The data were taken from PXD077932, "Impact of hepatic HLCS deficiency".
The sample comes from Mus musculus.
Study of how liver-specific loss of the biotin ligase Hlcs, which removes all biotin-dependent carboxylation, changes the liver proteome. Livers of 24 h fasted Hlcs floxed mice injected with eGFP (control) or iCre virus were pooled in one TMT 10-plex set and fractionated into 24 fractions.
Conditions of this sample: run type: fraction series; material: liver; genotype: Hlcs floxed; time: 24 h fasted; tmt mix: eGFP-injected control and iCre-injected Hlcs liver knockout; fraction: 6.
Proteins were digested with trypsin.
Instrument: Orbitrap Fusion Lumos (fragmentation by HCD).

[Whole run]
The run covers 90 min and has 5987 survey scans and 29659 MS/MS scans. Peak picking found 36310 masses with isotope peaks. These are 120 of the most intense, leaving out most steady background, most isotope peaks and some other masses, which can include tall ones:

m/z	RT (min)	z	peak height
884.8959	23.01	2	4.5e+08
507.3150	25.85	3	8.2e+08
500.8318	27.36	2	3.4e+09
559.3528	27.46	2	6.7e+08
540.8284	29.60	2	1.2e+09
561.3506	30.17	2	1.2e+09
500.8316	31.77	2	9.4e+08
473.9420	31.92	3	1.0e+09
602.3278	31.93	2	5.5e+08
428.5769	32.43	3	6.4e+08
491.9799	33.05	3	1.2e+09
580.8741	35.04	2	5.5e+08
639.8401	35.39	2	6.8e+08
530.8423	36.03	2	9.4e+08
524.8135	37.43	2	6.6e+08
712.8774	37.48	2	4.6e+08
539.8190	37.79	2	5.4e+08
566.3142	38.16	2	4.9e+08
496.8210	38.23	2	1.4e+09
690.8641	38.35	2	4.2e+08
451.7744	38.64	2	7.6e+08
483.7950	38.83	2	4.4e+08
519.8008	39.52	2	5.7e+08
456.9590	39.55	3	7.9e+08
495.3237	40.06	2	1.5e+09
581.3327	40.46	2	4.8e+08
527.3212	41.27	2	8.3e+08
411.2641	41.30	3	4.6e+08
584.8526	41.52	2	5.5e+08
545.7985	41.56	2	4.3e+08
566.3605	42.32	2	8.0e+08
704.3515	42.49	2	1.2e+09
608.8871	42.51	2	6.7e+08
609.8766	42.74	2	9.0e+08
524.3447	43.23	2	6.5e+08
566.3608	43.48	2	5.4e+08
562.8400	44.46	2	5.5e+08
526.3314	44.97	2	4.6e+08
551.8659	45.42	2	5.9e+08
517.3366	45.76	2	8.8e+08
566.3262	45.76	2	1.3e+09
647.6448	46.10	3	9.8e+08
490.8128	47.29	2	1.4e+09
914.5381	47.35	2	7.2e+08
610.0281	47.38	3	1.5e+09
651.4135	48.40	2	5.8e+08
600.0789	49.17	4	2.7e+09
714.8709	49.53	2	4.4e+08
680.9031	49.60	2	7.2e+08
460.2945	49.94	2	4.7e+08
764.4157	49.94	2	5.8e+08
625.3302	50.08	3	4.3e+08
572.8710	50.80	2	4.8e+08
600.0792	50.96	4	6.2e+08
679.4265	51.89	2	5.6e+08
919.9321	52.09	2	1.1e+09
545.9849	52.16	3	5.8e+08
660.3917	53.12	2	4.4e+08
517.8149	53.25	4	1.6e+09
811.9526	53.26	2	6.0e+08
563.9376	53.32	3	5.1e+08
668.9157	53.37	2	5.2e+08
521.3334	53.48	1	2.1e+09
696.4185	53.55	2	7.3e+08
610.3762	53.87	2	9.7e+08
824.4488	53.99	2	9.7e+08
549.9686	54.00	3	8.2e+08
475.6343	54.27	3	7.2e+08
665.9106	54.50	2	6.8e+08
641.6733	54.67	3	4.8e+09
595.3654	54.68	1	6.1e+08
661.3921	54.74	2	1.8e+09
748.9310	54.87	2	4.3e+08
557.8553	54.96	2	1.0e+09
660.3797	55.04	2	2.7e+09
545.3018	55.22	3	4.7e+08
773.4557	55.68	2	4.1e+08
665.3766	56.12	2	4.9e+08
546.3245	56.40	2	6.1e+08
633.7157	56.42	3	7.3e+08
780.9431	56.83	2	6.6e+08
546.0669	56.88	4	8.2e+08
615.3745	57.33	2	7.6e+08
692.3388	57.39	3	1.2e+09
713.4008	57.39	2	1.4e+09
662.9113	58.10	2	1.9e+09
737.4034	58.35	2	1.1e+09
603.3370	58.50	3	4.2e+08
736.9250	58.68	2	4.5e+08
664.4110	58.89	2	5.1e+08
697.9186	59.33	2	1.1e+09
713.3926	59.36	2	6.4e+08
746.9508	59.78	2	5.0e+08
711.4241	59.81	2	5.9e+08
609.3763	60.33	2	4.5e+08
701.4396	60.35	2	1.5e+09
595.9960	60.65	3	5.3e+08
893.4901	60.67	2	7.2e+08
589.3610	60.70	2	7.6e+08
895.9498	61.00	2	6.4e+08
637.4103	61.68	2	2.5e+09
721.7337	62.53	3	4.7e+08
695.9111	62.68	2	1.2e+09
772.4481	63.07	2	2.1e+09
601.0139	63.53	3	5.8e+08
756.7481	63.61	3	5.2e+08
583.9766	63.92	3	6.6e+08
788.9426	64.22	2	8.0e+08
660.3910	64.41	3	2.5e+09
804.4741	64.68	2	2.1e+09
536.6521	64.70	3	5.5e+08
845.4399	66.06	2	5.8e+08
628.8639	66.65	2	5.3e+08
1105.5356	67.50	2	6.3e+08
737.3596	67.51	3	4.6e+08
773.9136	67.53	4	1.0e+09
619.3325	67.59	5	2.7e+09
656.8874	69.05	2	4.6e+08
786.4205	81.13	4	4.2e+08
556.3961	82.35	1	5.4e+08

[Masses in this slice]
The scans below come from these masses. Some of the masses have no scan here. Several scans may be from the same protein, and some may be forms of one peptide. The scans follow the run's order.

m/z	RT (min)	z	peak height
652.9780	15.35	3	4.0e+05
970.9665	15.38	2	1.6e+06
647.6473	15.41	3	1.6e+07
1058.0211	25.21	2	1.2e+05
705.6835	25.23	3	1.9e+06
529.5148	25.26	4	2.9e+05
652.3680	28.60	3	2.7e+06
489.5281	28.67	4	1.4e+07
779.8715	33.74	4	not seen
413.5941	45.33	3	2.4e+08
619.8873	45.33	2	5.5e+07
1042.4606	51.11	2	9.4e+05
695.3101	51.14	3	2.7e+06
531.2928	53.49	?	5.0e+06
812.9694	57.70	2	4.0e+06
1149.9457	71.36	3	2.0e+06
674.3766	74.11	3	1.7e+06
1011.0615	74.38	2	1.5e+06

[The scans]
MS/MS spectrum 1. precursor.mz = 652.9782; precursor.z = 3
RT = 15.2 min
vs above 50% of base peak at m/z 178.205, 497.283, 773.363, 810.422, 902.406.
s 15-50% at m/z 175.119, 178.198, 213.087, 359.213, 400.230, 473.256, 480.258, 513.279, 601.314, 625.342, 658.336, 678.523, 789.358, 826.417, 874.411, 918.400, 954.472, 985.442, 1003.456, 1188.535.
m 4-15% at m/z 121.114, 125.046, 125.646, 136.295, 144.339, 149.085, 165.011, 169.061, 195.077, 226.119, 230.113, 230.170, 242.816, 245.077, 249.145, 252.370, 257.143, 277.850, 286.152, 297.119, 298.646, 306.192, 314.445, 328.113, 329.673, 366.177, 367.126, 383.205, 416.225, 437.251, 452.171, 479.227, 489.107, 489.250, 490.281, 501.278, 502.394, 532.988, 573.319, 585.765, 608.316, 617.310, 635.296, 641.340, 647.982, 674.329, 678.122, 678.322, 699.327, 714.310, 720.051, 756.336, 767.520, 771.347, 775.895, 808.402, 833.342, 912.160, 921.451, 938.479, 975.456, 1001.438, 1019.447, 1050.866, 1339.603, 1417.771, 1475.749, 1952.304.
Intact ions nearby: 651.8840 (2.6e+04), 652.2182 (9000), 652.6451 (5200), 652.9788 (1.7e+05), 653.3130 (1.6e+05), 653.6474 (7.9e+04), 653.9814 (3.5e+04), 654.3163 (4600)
Leading candidate: no confident match

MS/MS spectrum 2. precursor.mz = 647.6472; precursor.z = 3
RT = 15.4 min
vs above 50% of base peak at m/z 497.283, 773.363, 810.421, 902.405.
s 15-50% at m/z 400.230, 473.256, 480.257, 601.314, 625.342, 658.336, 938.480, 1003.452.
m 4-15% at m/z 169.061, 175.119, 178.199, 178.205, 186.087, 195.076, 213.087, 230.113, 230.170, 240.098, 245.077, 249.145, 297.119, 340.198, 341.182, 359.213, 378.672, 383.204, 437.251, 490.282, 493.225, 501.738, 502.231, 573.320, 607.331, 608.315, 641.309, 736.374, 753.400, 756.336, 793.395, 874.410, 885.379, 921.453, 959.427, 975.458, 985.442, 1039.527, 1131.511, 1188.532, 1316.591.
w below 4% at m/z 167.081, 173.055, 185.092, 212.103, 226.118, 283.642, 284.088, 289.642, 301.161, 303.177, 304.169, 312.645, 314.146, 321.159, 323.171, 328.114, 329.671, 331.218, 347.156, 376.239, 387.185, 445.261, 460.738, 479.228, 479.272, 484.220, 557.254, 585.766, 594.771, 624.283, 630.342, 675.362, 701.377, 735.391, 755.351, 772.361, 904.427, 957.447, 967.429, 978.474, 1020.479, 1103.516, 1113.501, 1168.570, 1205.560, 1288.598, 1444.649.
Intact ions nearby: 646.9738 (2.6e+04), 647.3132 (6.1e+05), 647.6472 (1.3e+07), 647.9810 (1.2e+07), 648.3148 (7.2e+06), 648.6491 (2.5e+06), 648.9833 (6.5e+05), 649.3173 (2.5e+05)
Leading candidate: (+229.16)-ENQGDETQGQQPPQR 99%
From: Y-box-binding protein 1 (Ybx1, P62960)
Ions assigned:
* 173.055 = int. GD
* 175.119 = y1
* 186.087 = int. QG
* 212.103 = int. TQ-H2O
* 226.118 = int. QP
* 230.113 = int. TQ
* 230.170 = whole tag
* 245.077 = int. DE
* 249.145 = y4++
* 303.177 = y2
* 314.146 = int. QGQ
* 323.171 = int. QPP
* 331.218 = a1
* 359.213 = b1
* 383.204 = y3-NH3
* 400.230 = y3
* 445.261 = a2
* 473.256 = b2
* 479.272 = y4-H2O
* 480.257 = y4-NH3
* 497.283 = y4
* 573.320 = a3
* 601.314 = b3
* 608.315 = y5-NH3
* 625.342 = y5
* 630.342 = a4
* 641.309 = b4-NH3
* 658.336 = b4
* 736.374 = y6-NH3
* 753.400 = y6
* 755.351 = b5-H2O
* 756.336 = b5-NH3
* 773.363 = b5
* 793.395 = y7-NH3
* 810.421 = y7
* 874.410 = a6
* 885.379 = b6-NH3
* 902.405 = b6
* 921.453 = y8-NH3
* 938.480 = y8
* 975.458 = a7
* 985.442 = b7-H2O
* 1003.452 = b7
* 1039.527 = y9
* 1103.516 = a8
* 1113.501 = b8-H2O
* 1131.511 = b8
* 1168.570 = y10
* 1188.532 = b9
* 1288.598 = a10
* 1316.591 = b10
* 1444.649 = b11

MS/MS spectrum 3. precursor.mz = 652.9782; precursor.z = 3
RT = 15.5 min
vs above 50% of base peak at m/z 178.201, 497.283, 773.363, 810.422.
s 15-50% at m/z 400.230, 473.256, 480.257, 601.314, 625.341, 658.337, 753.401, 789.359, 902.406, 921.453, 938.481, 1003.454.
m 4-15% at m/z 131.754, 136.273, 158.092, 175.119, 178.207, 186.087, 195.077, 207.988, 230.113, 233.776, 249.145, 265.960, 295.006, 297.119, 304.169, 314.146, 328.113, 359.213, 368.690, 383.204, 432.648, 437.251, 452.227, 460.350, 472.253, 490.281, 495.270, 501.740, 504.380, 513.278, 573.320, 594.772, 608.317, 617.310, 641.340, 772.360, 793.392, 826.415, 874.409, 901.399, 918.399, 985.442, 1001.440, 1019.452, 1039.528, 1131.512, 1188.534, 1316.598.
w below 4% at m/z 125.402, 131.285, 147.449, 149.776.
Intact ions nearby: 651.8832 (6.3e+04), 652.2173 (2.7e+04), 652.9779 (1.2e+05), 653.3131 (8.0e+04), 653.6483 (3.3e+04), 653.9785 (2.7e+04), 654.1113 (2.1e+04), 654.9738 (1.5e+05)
Leading candidate: unassigned

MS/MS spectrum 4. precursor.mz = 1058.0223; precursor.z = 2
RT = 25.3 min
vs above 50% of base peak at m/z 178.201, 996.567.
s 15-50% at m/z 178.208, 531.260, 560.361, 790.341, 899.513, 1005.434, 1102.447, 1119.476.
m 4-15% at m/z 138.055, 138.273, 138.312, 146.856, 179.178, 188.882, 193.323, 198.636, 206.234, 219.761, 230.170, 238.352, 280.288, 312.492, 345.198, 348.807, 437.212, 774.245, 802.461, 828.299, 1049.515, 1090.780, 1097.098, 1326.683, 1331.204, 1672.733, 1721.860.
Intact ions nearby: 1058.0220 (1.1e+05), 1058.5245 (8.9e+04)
Leading candidate: (+229.16)-DADSGDSQNPPNQPSK(+229.16) 99%
From: Trans-Golgi network integral membrane protein 1 (Tgoln1, Q62313) (or a close relative)
Ions assigned:
* 230.170 = whole tag
* 345.198 = b1
* 437.212 = int. QNPP
* 531.260 = b3
* 560.361 = y3
* 790.341 = b6
* 802.461 = y5
* 899.513 = y6
* 996.567 = y7
* 1005.434 = b8
* 1049.515 = precursor-NH3++
* 1102.447 = b9-NH3
* 1119.476 = b9

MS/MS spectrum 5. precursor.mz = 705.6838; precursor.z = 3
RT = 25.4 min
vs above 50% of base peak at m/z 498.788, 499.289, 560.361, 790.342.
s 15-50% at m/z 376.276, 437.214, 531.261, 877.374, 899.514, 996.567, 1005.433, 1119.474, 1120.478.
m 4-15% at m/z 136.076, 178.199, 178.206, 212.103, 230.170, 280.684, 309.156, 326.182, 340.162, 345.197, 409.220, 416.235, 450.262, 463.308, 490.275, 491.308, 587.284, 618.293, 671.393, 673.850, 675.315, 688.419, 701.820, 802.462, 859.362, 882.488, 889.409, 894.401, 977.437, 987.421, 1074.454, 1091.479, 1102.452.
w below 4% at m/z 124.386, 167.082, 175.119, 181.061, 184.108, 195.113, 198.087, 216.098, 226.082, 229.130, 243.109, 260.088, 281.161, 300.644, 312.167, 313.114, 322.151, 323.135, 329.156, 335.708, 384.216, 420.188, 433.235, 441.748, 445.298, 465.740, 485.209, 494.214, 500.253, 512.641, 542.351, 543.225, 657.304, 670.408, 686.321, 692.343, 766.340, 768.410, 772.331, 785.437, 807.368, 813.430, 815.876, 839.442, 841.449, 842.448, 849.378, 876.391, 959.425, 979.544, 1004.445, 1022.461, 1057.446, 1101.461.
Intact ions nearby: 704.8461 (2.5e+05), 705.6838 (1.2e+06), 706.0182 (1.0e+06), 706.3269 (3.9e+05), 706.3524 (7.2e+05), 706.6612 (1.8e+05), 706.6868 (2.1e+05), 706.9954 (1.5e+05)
The same neutral mass as scan 4, at another charge and at about the same time. Recurring here: scan 4's b3, b6, b8, b9, y3, y5, y6 and y7.
Leading candidate: (+229.16)-DADSGDSQNPPNQPSK(+229.16) 99%
From: Trans-Golgi network integral membrane protein 1 (Tgoln1, Q62313) (or a close relative)
Ions assigned:
* 184.108 = int. NP-CO
* 195.113 = int. PP
* 198.087 = int. SQ-H2O
* 212.103 = int. NP
* 216.098 = int. SQ
* 230.170 = whole tag
* 243.109 = int. QN
* 260.088 = int. DSG
* 280.684 = y3++
* 309.156 = int. NPP
* 335.708 = y4-H2O++
* 340.162 = int. QNP
* 345.197 = b1
* 376.276 = y1
* 416.235 = b2
* 437.214 = int. QNPP
* 441.748 = y6-NH3++
* 445.298 = y2-H2O
* 450.262 = y6++
* 463.308 = y2
* 490.275 = y7-NH3++
* 498.788 = y7++
* 499.289 = y7++ M+1
* 531.261 = b3
* 542.351 = y3-H2O
* 560.361 = y3
* 618.293 = b4
* 657.304 = b5-H2O
* 670.408 = y4-H2O
* 671.393 = y4-NH3
* 675.315 = b5
* 688.419 = y4
* 772.331 = b6-H2O
* 785.437 = y5-NH3
* 790.342 = b6
* 802.462 = y5
* 849.378 = a7
* 859.362 = b7-H2O
* 877.374 = b7
* 882.488 = y6-NH3
* 899.514 = y6
* 977.437 = a8
* 979.544 = y7-NH3
* 987.421 = b8-H2O
* 996.567 = y7
* 1005.433 = b8
* 1091.479 = a9
* 1101.461 = b9-H2O
* 1102.452 = b9-NH3
* 1119.474 = b9
* 1120.478 = b9 M+1

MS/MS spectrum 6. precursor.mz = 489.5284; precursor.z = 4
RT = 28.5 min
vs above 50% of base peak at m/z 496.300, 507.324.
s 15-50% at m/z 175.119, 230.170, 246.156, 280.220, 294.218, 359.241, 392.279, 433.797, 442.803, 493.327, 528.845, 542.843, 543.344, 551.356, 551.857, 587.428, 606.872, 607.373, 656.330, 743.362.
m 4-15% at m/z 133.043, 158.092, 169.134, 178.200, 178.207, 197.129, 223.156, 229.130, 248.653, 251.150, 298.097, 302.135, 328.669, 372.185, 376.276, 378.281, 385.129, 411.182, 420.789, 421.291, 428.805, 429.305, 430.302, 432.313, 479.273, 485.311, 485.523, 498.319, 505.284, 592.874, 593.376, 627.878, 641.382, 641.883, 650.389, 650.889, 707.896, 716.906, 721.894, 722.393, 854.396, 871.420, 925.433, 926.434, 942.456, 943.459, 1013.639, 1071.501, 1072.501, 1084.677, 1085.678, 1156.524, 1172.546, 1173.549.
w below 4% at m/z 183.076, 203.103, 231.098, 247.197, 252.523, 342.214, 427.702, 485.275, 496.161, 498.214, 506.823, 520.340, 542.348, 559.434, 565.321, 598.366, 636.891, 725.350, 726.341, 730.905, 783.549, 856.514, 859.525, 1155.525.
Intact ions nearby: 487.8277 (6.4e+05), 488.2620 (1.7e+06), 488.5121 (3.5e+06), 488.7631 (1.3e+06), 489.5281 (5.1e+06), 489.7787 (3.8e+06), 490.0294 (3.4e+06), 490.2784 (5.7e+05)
Leading candidate: (+229.16)-K(+229.16)PVTEAQSC(+57.02)HLAR 99%
From: Inhibitor of carbonic anhydrase (Inhca, Q9DBD0)
Ions assigned:
* 133.043 = C(cam) immonium
* 158.092 = y1-NH3
* 169.134 = int. PV-CO
* 175.119 = y1
* 197.129 = int. PV
* 203.103 = int. TE-CO
* 223.156 = int. HL-CO
* 229.130 = y2-NH3
* 230.170 = whole tag
* 231.098 = int. TE
* 246.156 = y2
* 248.653 = y4++
* 251.150 = int. HL
* 294.218 = b1++
* 298.097 = int. C(+57.02)H
* 302.135 = int. TEA
* 328.669 = y5++
* 342.214 = y3-NH3
* 359.241 = y3
* 372.185 = y6++
* 385.129 = int. SC(+57.02)H
* 392.279 = b3++
* 411.182 = int. C(+57.02)HL
* 427.702 = y7-NH3++
* 433.797 = b4-H2O++
* 442.803 = b4++
* 479.273 = y4-NH3
* 485.275 = precursor-NH3++++
* 496.300 = y4
* 498.214 = int. SC(+57.02)HL
* 498.319 = b5-H2O++
* 507.324 = b5++
* 542.843 = b6++
* 543.344 = b6++ M+1
* 559.434 = a1
* 587.428 = b1
* 606.872 = b7++
* 607.373 = b7++ M+1
* 641.382 = b8-H2O++
* 641.883 = b8-H2O++ M+1
* 650.389 = b8++
* 650.889 = b8++ M+1
* 656.330 = y5
* 721.894 = b9-NH3++
* 722.393 = b9-NH3++ M+1
* 725.350 = y6-H2O
* 726.341 = y6-NH3
* 743.362 = y6
* 783.549 = b3
* 854.396 = y7-NH3
* 871.420 = y7
* 925.433 = y8-NH3
* 942.456 = y8
* 943.459 = y8 M+1
* 1013.639 = b5
* 1071.501 = y9
* 1072.501 = y9 M+1
* 1084.677 = b6
* 1085.678 = b6 M+1
* 1155.525 = y10-NH3
* 1156.524 = y10-NH3 M+1
* 1172.546 = y10

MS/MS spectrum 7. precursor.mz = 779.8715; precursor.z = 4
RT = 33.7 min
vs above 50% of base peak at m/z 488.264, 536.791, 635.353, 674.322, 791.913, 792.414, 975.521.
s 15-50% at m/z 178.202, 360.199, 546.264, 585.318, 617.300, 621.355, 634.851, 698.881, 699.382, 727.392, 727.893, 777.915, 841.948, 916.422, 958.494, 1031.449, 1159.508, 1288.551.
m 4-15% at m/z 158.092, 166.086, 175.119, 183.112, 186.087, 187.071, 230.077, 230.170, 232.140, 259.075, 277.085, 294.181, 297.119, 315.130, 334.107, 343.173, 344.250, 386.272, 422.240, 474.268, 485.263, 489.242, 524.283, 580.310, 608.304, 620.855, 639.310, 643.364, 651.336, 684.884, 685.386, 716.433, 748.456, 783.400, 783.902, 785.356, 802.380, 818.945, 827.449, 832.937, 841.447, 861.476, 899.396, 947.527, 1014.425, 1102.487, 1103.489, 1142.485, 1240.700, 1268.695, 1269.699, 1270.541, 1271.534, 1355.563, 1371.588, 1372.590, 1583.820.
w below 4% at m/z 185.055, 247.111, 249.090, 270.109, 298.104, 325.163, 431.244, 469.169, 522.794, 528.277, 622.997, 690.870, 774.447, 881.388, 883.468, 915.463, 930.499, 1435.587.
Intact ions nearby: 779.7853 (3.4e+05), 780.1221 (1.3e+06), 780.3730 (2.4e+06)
Leading candidate: (+229.16)-RPQYSNPPVQGEVM(+15.99)EGADNQGAGEQGR 99%
From: Y-box-binding protein 1 (Ybx1, P62960)
Ions assigned:
* 158.092 = y1-NH3
* 175.119 = y1
* 186.087 = int. QG
* 187.071 = int. GE
* 230.077 = int. DN
* 230.170 = whole tag
* 232.140 = y2
* 247.111 = int. VM(+15.99)
* 249.090 = int. M(+15.99)E-CO
* 259.075 = int. M(+15.99)E-H2O
* 277.085 = int. M(+15.99)E
* 294.181 = int. PPV
* 297.119 = int. QGE-H2O
* 315.130 = int. QGE
* 334.107 = int. M(+15.99)EG
* 343.173 = y3-NH3
* 360.199 = y3
* 386.272 = b1
* 422.240 = b5-H2O++
* 431.244 = b5++
* 488.264 = b6++
* 489.242 = y4
* 528.277 = b7-NH3++
* 536.791 = b7++
* 546.264 = y5
* 585.318 = b8++
* 608.304 = int. PPVQGE
* 617.300 = y6
* 634.851 = b9++
* 635.353 = b9++ M+1
* 674.322 = y7
* 698.881 = b10++
* 699.382 = b10++ M+1
* 727.392 = b11++
* 727.893 = b11++ M+1
* 774.447 = b4
* 783.400 = b12-NH3++
* 783.902 = b12-NH3++ M+1
* 785.356 = y8-NH3
* 791.913 = b12++
* 792.414 = b12++ M+1
* 802.380 = y8
* 832.937 = b13-NH3++
* 841.447 = b13++
* 841.948 = b13++ M+1
* 861.476 = b5
* 899.396 = y9-NH3
* 916.422 = y9
* 947.527 = a6
* 958.494 = b6-NH3
* 975.521 = b6
* 1014.425 = y10-NH3
* 1031.449 = y10
* 1102.487 = y11
* 1103.489 = y11 M+1
* 1142.485 = y12-NH3
* 1159.508 = y12
* 1240.700 = a9
* 1268.695 = b9
* 1269.699 = b9 M+1
* 1270.541 = y13-H2O
* 1271.534 = y13-NH3
* 1288.551 = y13
* 1371.588 = y14-CH4SO
* 1372.590 = y14-CH4SO M+1
* 1435.587 = y14

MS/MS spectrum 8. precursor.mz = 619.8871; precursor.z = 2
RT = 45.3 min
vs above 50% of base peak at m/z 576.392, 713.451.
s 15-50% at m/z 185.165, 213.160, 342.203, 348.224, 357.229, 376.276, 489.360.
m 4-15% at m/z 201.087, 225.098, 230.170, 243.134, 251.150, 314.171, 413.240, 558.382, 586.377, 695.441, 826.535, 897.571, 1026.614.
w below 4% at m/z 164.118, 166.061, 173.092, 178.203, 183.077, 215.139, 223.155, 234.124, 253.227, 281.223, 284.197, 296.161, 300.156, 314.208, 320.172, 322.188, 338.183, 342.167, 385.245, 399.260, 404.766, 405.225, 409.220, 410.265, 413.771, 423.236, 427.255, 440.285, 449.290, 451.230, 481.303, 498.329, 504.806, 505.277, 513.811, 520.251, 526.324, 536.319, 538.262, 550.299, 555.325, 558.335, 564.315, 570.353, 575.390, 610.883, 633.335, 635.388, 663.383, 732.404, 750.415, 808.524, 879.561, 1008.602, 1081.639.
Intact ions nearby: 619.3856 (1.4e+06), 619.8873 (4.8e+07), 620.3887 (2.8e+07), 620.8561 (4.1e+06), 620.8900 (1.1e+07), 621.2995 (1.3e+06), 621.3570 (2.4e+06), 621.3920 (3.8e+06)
Leading candidate: LTLTPHSLK(+229.16) 95%
From: Synaptosomal-associated protein 47 (Snap47, Q8R570)
Ions assigned:
* 215.139 = b2
* 225.098 = int. HS
* 230.170 = whole tag
* 320.172 = int. HSL-H2O
* 338.183 = int. HSL
* 348.224 = y4-H2O++
* 357.229 = y4++
* 376.276 = y1
* 413.240 = int. TLTP
* 489.360 = y2
* 498.329 = a5
* 526.324 = b5
* 558.382 = y3-H2O
* 576.392 = y3
* 610.883 = precursor-H2O++
* 635.388 = a6
* 663.383 = b6
* 695.441 = y4-H2O
* 713.451 = y4
* 732.404 = b7-H2O
* 750.415 = b7

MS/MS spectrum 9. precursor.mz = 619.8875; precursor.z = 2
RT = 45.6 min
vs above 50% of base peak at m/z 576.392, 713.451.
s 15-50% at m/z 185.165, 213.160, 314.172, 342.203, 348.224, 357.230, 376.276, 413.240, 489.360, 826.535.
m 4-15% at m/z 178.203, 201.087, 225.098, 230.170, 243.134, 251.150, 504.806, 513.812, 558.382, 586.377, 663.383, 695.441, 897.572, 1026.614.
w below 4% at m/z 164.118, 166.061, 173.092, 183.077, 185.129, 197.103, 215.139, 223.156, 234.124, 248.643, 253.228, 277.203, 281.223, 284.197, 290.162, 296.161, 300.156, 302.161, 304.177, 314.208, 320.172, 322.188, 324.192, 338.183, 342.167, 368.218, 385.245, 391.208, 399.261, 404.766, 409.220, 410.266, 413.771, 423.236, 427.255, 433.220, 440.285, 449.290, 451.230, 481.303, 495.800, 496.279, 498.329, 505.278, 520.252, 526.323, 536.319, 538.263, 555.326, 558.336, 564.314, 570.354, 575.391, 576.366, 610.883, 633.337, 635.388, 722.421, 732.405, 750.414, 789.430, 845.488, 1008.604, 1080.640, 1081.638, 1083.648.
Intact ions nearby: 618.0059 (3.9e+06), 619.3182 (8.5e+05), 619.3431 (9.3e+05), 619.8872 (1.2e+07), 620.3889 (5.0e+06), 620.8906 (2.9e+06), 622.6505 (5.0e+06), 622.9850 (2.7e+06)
Same precursor as scan 8 and at about the same time. Recurring here: scan 8's b5, b6, b7, y1, y2, y3, y4 and y4++.
Leading candidate: LTLTPHSLK(+229.16) 95%
From: Synaptosomal-associated protein 47 (Snap47, Q8R570)
Ions assigned:
* 197.103 = int. HS-CO
* 215.139 = b2
* 225.098 = int. HS
* 230.170 = whole tag
* 320.172 = int. HSL-H2O
* 338.183 = int. HSL
* 348.224 = y4-H2O++
* 357.230 = y4++
* 376.276 = y1
* 413.240 = int. TLTP
* 489.360 = y2
* 498.329 = a5
* 526.323 = b5
* 558.382 = y3-H2O
* 576.392 = y3
* 610.883 = precursor-H2O++
* 635.388 = a6
* 663.383 = b6
* 695.441 = y4-H2O
* 713.451 = y4
* 722.421 = a7
* 732.405 = b7-H2O
* 750.414 = b7
* 845.488 = b8-H2O

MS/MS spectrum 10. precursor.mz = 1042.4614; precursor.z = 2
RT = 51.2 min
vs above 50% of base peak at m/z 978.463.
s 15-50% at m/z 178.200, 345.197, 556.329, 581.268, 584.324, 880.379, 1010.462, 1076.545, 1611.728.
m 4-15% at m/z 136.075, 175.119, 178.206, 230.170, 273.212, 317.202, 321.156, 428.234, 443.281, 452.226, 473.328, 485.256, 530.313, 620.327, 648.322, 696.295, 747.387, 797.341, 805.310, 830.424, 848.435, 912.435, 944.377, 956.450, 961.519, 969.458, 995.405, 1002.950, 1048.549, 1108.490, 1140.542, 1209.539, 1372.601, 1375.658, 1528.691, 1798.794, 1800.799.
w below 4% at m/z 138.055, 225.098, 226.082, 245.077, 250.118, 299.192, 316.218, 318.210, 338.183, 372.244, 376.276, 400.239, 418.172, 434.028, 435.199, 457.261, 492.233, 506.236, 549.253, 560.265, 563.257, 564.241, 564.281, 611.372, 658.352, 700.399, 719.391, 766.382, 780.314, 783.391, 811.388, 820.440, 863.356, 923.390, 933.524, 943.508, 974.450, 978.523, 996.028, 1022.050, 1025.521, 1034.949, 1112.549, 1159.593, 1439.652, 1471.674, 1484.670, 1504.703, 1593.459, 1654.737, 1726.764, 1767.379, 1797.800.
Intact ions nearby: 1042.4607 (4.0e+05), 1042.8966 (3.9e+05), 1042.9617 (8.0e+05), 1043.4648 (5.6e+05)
Leading candidate: (+229.16)-DM(+15.99)GVYTLDM(+15.99)TDENYR 99%
From: Cell adhesion molecule CEACAM1 (Ceacam1, P31809)
Ions assigned:
* 136.075 = Y immonium
* 175.119 = y1
* 230.170 = whole tag
* 317.202 = a1
* 321.156 = y2-NH3
* 338.183 = y2
* 345.197 = b1
* 428.234 = b2-CH4SO
* 435.199 = y3-NH3
* 452.226 = y3
* 485.256 = b3-CH4SO
* 492.233 = b2
* 549.253 = b3
* 563.257 = y4-H2O
* 564.241 = y4-NH3
* 581.268 = y4
* 584.324 = b4-CH4SO
* 620.327 = a4
* 648.322 = b4
* 696.295 = y5
* 747.387 = b5-CH4SO
* 780.314 = y6-NH3
* 783.391 = a5
* 797.341 = y6
* 811.388 = b5
* 848.435 = b6-CH4SO
* 880.379 = y7-CH4SO
* 912.435 = b6
* 944.377 = y7
* 961.519 = b7-CH4SO
* 995.405 = y8-CH4SO
* 1010.462 = precursor-CH4SO++
* 1025.521 = b7
* 1076.545 = b8-CH4SO
* 1108.490 = y9-CH4SO
* 1112.549 = a8
* 1140.542 = b8
* 1209.539 = y10-CH4SO
* 1372.601 = y11-CH4SO
* 1439.652 = b11-CH4SO
* 1471.674 = y12-CH4SO
* 1528.691 = y13-CH4SO

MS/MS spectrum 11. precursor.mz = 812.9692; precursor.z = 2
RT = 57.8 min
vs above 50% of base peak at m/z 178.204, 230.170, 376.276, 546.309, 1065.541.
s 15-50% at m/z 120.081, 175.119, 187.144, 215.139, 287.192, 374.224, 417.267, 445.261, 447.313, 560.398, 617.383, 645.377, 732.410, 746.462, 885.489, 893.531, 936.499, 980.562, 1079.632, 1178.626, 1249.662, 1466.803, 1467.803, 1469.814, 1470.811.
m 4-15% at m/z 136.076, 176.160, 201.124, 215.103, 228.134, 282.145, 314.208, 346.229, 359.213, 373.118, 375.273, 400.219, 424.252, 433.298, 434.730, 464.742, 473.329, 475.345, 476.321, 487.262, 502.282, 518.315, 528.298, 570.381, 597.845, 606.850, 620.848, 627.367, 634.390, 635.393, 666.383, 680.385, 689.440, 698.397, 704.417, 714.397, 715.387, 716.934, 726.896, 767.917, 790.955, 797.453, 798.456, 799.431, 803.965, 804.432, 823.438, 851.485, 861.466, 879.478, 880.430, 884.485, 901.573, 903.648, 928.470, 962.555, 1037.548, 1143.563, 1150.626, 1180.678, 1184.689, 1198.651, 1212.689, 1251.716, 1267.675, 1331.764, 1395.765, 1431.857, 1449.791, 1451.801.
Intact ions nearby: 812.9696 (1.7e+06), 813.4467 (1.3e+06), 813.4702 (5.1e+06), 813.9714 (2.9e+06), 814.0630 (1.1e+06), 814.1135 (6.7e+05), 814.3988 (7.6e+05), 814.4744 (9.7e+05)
Leading candidate: (+229.16)-GSATVSFGELAK(+229.16) 99%
From: Arginine-hydroxylase NDUFAF5, mitochondrial (Ndufaf5, A2APY7)
Ions assigned:
* 120.081 = F immonium
* 201.124 = int. TV
* 230.170 = whole tag
* 287.192 = b1
* 346.229 = a2
* 374.224 = b2
* 376.276 = y1
* 417.267 = a3
* 445.261 = b3
* 447.313 = y2
* 518.315 = a4
* 528.298 = b4-H2O
* 546.309 = b4
* 560.398 = y3
* 617.383 = a5
* 627.367 = b5-H2O
* 645.377 = b5
* 689.440 = y4
* 704.417 = a6
* 714.397 = b6-H2O
* 732.410 = b6
* 746.462 = y5
* 803.965 = precursor-H2O++
* 851.485 = a7
* 861.466 = b7-H2O
* 879.478 = b7
* 893.531 = y6
* 936.499 = b8
* 962.555 = y7-H2O
* 980.562 = y7
* 1037.548 = a9
* 1065.541 = b9
* 1079.632 = y8
* 1150.626 = a10
* 1178.626 = b10
* 1180.678 = y9
* 1249.662 = b11
* 1251.716 = y10

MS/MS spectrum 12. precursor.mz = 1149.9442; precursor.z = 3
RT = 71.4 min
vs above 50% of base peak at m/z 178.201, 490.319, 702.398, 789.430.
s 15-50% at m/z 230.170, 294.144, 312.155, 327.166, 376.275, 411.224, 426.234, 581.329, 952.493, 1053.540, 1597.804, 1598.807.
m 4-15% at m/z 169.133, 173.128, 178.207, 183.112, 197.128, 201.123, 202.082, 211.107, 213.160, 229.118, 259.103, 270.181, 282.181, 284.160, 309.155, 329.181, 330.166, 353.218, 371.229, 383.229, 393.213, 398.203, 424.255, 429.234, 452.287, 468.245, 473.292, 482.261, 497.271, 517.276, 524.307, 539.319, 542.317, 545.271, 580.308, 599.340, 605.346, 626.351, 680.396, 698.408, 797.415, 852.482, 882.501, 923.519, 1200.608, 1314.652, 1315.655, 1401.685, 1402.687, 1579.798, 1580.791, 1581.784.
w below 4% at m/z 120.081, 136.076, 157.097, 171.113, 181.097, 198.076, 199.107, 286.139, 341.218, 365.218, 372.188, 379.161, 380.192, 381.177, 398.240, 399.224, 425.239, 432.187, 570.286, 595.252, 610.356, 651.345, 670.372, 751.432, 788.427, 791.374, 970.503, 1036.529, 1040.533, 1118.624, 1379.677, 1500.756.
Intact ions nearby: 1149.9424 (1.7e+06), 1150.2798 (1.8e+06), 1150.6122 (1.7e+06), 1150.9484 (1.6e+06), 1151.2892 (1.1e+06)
Leading candidate: EVTVLGVATAPTQVLSNGIPVSNFTYSPDNK(+229.16) 99%
From: Lysosomal alpha-glucosidase (Gaa, P70699)
Ions assigned:
* 120.081 = F immonium
* 136.076 = Y immonium
* 157.097 = int. GV
* 169.133 = int. PV-CO
* 171.113 = int. LG
* 181.097 = int. PT-H2O
* 197.128 = int. PV
* 199.107 = int. PT
* 201.123 = a2
* 202.082 = int. SN
* 211.107 = b2-H2O
* 213.160 = int. VL
* 229.118 = b2
* 230.170 = whole tag
* 259.103 = int. SNG
* 270.181 = int. VLG
* 284.160 = int. PVS
* 309.155 = int. PTQ-H2O
* 312.155 = b3-H2O
* 327.166 = int. PTQ
* 329.181 = int. TQV
* 330.166 = b3
* 341.218 = int. QVL
* 371.229 = int. TVLG
* 372.188 = int. LSNG
* 376.275 = y1
* 398.203 = int. APTQ
* 411.224 = b4-H2O
* 426.234 = int. PTQV
* 429.234 = b4
* 473.292 = y2-NH3
* 490.319 = y2
* 524.307 = b5-H2O
* 539.319 = int. PTQVL
* 542.317 = b5
* 545.271 = int. PVSNF
* 581.329 = b6-H2O
* 599.340 = b6
* 605.346 = y3
* 626.351 = int. PTQVLS
* 680.396 = b7-H2O
* 698.408 = b7
* 702.398 = y4
* 751.432 = b8-H2O
* 789.430 = y5
* 852.482 = b9-H2O
* 923.519 = b10-H2O
* 952.493 = y6
* 1053.540 = y7
* 1200.608 = y8
* 1314.652 = y9
* 1315.655 = y9 M+1
* 1401.685 = y10
* 1402.687 = y10 M+1
* 1500.756 = y11
* 1579.798 = y12-H2O
* 1580.791 = y12-NH3
* 1581.784 = y12-NH3 M+1
* 1597.804 = y12
* 1598.807 = y12 M+1

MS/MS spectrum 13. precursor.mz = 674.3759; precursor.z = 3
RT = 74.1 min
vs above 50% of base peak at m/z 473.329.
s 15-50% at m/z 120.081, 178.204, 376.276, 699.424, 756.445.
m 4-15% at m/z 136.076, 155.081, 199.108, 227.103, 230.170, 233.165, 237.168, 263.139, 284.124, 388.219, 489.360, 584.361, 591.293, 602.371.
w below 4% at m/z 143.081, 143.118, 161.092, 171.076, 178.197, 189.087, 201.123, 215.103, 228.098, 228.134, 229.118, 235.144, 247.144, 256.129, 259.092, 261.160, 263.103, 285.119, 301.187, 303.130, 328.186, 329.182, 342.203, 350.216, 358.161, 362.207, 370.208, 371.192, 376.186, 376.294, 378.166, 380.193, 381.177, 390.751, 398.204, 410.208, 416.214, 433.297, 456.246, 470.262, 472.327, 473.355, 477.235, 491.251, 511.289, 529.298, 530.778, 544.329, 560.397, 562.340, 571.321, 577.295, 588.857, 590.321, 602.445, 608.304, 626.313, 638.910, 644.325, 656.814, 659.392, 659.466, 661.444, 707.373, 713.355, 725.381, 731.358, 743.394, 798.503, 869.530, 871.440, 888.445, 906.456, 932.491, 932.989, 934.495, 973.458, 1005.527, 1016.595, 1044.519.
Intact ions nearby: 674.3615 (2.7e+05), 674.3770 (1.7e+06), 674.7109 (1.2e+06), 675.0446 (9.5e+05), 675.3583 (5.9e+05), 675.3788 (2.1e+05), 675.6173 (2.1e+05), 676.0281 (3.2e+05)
Leading candidate: STGGILDVYVFLGPEPK(+229.16) 99%
From: Lysosomal alpha-glucosidase (Gaa, P70699)
Ions assigned:
* 120.081 = F immonium
* 136.076 = Y immonium
* 155.081 = int. GP
* 161.092 = a2
* 171.076 = b2-H2O
* 189.087 = b2
* 199.108 = int. PE-CO
* 201.123 = int. LD-CO
* 215.103 = int. DV
* 227.103 = int. PE
* 228.098 = b3-H2O
* 228.134 = int. GGI
* 229.118 = int. LD
* 230.170 = whole tag
* 233.165 = int. FL-CO
* 235.144 = int. VY-CO
* 237.168 = y2++
* 247.144 = int. VF
* 261.160 = int. FL
* 263.139 = int. VY
* 284.124 = int. GPE
* 285.119 = b4-H2O
* 303.130 = b4
* 328.186 = int. LDV
* 329.182 = int. TGGI
* 342.203 = int. ILD
* 350.216 = y4++
* 362.207 = int. VYV
* 376.276 = y1
* 378.166 = int. DVY
* 381.177 = int. GPEP
* 388.219 = a5
* 398.204 = b5-H2O
* 410.208 = int. YVF
* 416.214 = b5
* 473.329 = y2
* 477.235 = int. DVYV
* 491.251 = int. LDVY
* 511.289 = b6-H2O
* 529.298 = b6
* 584.361 = y3-H2O
* 602.371 = y3
* 626.313 = b7-H2O
* 644.325 = b7
* 699.424 = y4
* 725.381 = b8-H2O
* 743.394 = b8
* 756.445 = y5
* 869.530 = y6
* 888.445 = b9-H2O
* 906.456 = b9
* 1005.527 = b10
* 1016.595 = y7

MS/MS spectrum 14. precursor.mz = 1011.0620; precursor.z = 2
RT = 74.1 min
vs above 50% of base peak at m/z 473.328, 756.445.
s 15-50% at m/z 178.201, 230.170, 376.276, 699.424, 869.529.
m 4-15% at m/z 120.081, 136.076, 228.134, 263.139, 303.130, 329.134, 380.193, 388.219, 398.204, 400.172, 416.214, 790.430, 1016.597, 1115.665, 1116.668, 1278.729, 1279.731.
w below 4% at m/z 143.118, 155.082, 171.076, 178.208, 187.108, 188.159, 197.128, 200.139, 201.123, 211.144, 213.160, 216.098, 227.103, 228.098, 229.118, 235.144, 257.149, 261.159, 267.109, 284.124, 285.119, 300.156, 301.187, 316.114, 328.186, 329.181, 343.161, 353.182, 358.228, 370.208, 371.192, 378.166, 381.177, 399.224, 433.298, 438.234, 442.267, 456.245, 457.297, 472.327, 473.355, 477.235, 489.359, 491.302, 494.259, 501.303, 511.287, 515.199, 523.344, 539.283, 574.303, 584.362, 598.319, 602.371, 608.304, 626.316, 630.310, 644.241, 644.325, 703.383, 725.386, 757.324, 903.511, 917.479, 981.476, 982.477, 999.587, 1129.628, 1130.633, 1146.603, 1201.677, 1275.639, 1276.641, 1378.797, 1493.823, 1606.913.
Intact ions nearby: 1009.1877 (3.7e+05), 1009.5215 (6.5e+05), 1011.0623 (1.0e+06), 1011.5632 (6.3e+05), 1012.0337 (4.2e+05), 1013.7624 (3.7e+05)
Same neutral mass as scan 13, at another charge and at about the same time. The peaks in common include scan 13's b7, y1, y2, y3, y4, y5, y6 and y7.
Leading candidate: STGGILDVYVFLGPEPK(+229.16) 99%
From: Lysosomal alpha-glucosidase (Gaa, P70699)
Ions assigned:
* 120.081 = F immonium
* 136.076 = Y immonium
* 155.082 = int. GP
* 171.076 = b2-H2O
* 201.123 = int. LD-CO
* 216.098 = int. TGG
* 227.103 = int. PE
* 228.098 = b3-H2O
* 228.134 = int. GGI
* 229.118 = int. LD
* 230.170 = whole tag
* 235.144 = int. VY-CO
* 261.159 = int. FL
* 263.139 = int. VY
* 284.124 = int. GPE
* 285.119 = b4-H2O
* 303.130 = b4
* 328.186 = int. LDV
* 329.181 = int. TGGI
* 376.276 = y1
* 378.166 = int. DVY
* 381.177 = int. GPEP
* 388.219 = a5
* 398.204 = b5-H2O
* 399.224 = int. GILD
* 416.214 = b5
* 473.328 = y2
* 477.235 = int. DVYV
* 511.287 = b6-H2O
* 584.362 = y3-H2O
* 602.371 = y3
* 626.316 = b7-H2O
* 644.325 = b7
* 699.424 = y4
* 725.386 = b8-H2O
* 756.445 = y5
* 869.529 = y6
* 1016.597 = y7
* 1115.665 = y8
* 1116.668 = y8 M+1
* 1278.729 = y9

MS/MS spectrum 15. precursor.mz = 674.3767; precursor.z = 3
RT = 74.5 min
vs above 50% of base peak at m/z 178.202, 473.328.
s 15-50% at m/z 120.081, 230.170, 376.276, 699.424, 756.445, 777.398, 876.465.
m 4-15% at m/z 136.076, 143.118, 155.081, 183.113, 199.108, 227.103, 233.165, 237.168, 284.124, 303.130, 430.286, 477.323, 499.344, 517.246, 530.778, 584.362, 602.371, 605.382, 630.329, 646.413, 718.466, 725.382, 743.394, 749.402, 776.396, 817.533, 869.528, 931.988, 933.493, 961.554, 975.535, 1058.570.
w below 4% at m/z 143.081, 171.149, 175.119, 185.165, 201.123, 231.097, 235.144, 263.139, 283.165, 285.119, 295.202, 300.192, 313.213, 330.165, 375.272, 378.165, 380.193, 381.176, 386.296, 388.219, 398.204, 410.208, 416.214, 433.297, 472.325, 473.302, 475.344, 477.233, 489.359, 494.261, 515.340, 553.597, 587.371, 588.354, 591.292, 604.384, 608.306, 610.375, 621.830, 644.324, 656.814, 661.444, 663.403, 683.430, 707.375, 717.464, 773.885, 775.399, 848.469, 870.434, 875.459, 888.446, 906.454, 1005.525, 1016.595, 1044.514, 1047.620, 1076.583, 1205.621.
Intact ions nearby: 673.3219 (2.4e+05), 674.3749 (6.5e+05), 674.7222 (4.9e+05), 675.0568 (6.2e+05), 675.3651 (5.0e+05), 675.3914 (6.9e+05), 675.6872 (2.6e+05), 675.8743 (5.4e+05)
Same neutral mass as scan 14, at another charge and at about the same time. Shared peaks include that scan's b7, y1, y2, y3, y4, y5, y6 and y7.
Leading candidate: STGGILDVYVFLGPEPK(+229.16) 99%
From: Lysosomal alpha-glucosidase (Gaa, P70699)
Ions assigned:
* 120.081 = F immonium
* 136.076 = Y immonium
* 155.081 = int. GP
* 199.108 = int. PE-CO
* 227.103 = int. PE
* 230.170 = whole tag
* 235.144 = int. VY-CO
* 237.168 = y2++
* 263.139 = int. VY
* 284.124 = int. GPE
* 285.119 = b4-H2O
* 303.130 = b4
* 376.276 = y1
* 378.165 = int. DVY
* 381.176 = int. GPEP
* 388.219 = a5
* 398.204 = b5-H2O
* 410.208 = int. YVF
* 416.214 = b5
* 473.328 = y2
* 477.233 = int. DVYV
* 584.362 = y3-H2O
* 602.371 = y3
* 644.324 = b7
* 699.424 = y4
* 725.382 = b8-H2O
* 743.394 = b8
* 756.445 = y5
* 869.528 = y6
* 888.446 = b9-H2O
* 906.454 = b9
* 1005.525 = b10
* 1016.595 = y7

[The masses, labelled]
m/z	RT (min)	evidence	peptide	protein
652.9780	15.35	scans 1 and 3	no label	-
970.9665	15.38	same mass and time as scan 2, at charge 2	(+229.16)-ENQGDETQGQQPPQR	Ybx1
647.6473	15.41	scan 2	(+229.16)-ENQGDETQGQQPPQR	Ybx1
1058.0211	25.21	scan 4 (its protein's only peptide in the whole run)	(+229.16)-DADSGDSQNPPNQPSK(+229.16)	Tgoln1 (or a close relative) (rests on one peptide)
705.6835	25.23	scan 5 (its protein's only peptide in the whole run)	(+229.16)-DADSGDSQNPPNQPSK(+229.16)	Tgoln1 (or a close relative) (rests on one peptide)
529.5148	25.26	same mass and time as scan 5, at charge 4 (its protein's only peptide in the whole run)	(+229.16)-DADSGDSQNPPNQPSK(+229.16)	Tgoln1 (or a close relative) (rests on one peptide)
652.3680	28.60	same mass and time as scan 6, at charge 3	(+229.16)-K(+229.16)PVTEAQSC(+57.02)HLAR	Inhca
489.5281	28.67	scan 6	(+229.16)-K(+229.16)PVTEAQSC(+57.02)HLAR	Inhca
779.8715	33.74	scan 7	(+229.16)-RPQYSNPPVQGEVM(+15.99)EGADNQGAGEQGR	Ybx1
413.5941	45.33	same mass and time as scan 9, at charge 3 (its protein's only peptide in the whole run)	LTLTPHSLK(+229.16)	Snap47 (rests on one peptide)
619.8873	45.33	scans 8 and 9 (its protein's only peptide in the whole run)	LTLTPHSLK(+229.16)	Snap47 (rests on one peptide)
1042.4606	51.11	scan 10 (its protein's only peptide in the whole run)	(+229.16)-DM(+15.99)GVYTLDM(+15.99)TDENYR	Ceacam1 (rests on one peptide)
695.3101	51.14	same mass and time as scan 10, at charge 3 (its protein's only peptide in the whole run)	(+229.16)-DM(+15.99)GVYTLDM(+15.99)TDENYR	Ceacam1 (rests on one peptide)
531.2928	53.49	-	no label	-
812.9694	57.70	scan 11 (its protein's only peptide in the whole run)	(+229.16)-GSATVSFGELAK(+229.16)	Ndufaf5 (rests on one peptide)
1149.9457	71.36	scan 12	EVTVLGVATAPTQVLSNGIPVSNFTYSPDNK(+229.16)	Gaa
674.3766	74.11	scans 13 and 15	STGGILDVYVFLGPEPK(+229.16)	Gaa
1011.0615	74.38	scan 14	STGGILDVYVFLGPEPK(+229.16)	Gaa

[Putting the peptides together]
- Scans 2 and 7: 2 peptides of Y-box-binding protein 1 (Ybx1, P62960). These scans cover residues 203-229 and 263-277 of its 322 residues.
- Scans 12, 13, 14 and 15: 2 peptides of Lysosomal alpha-glucosidase (Gaa, P70699). These scans cover residues 332-348 and 904-934 of its 953 residues.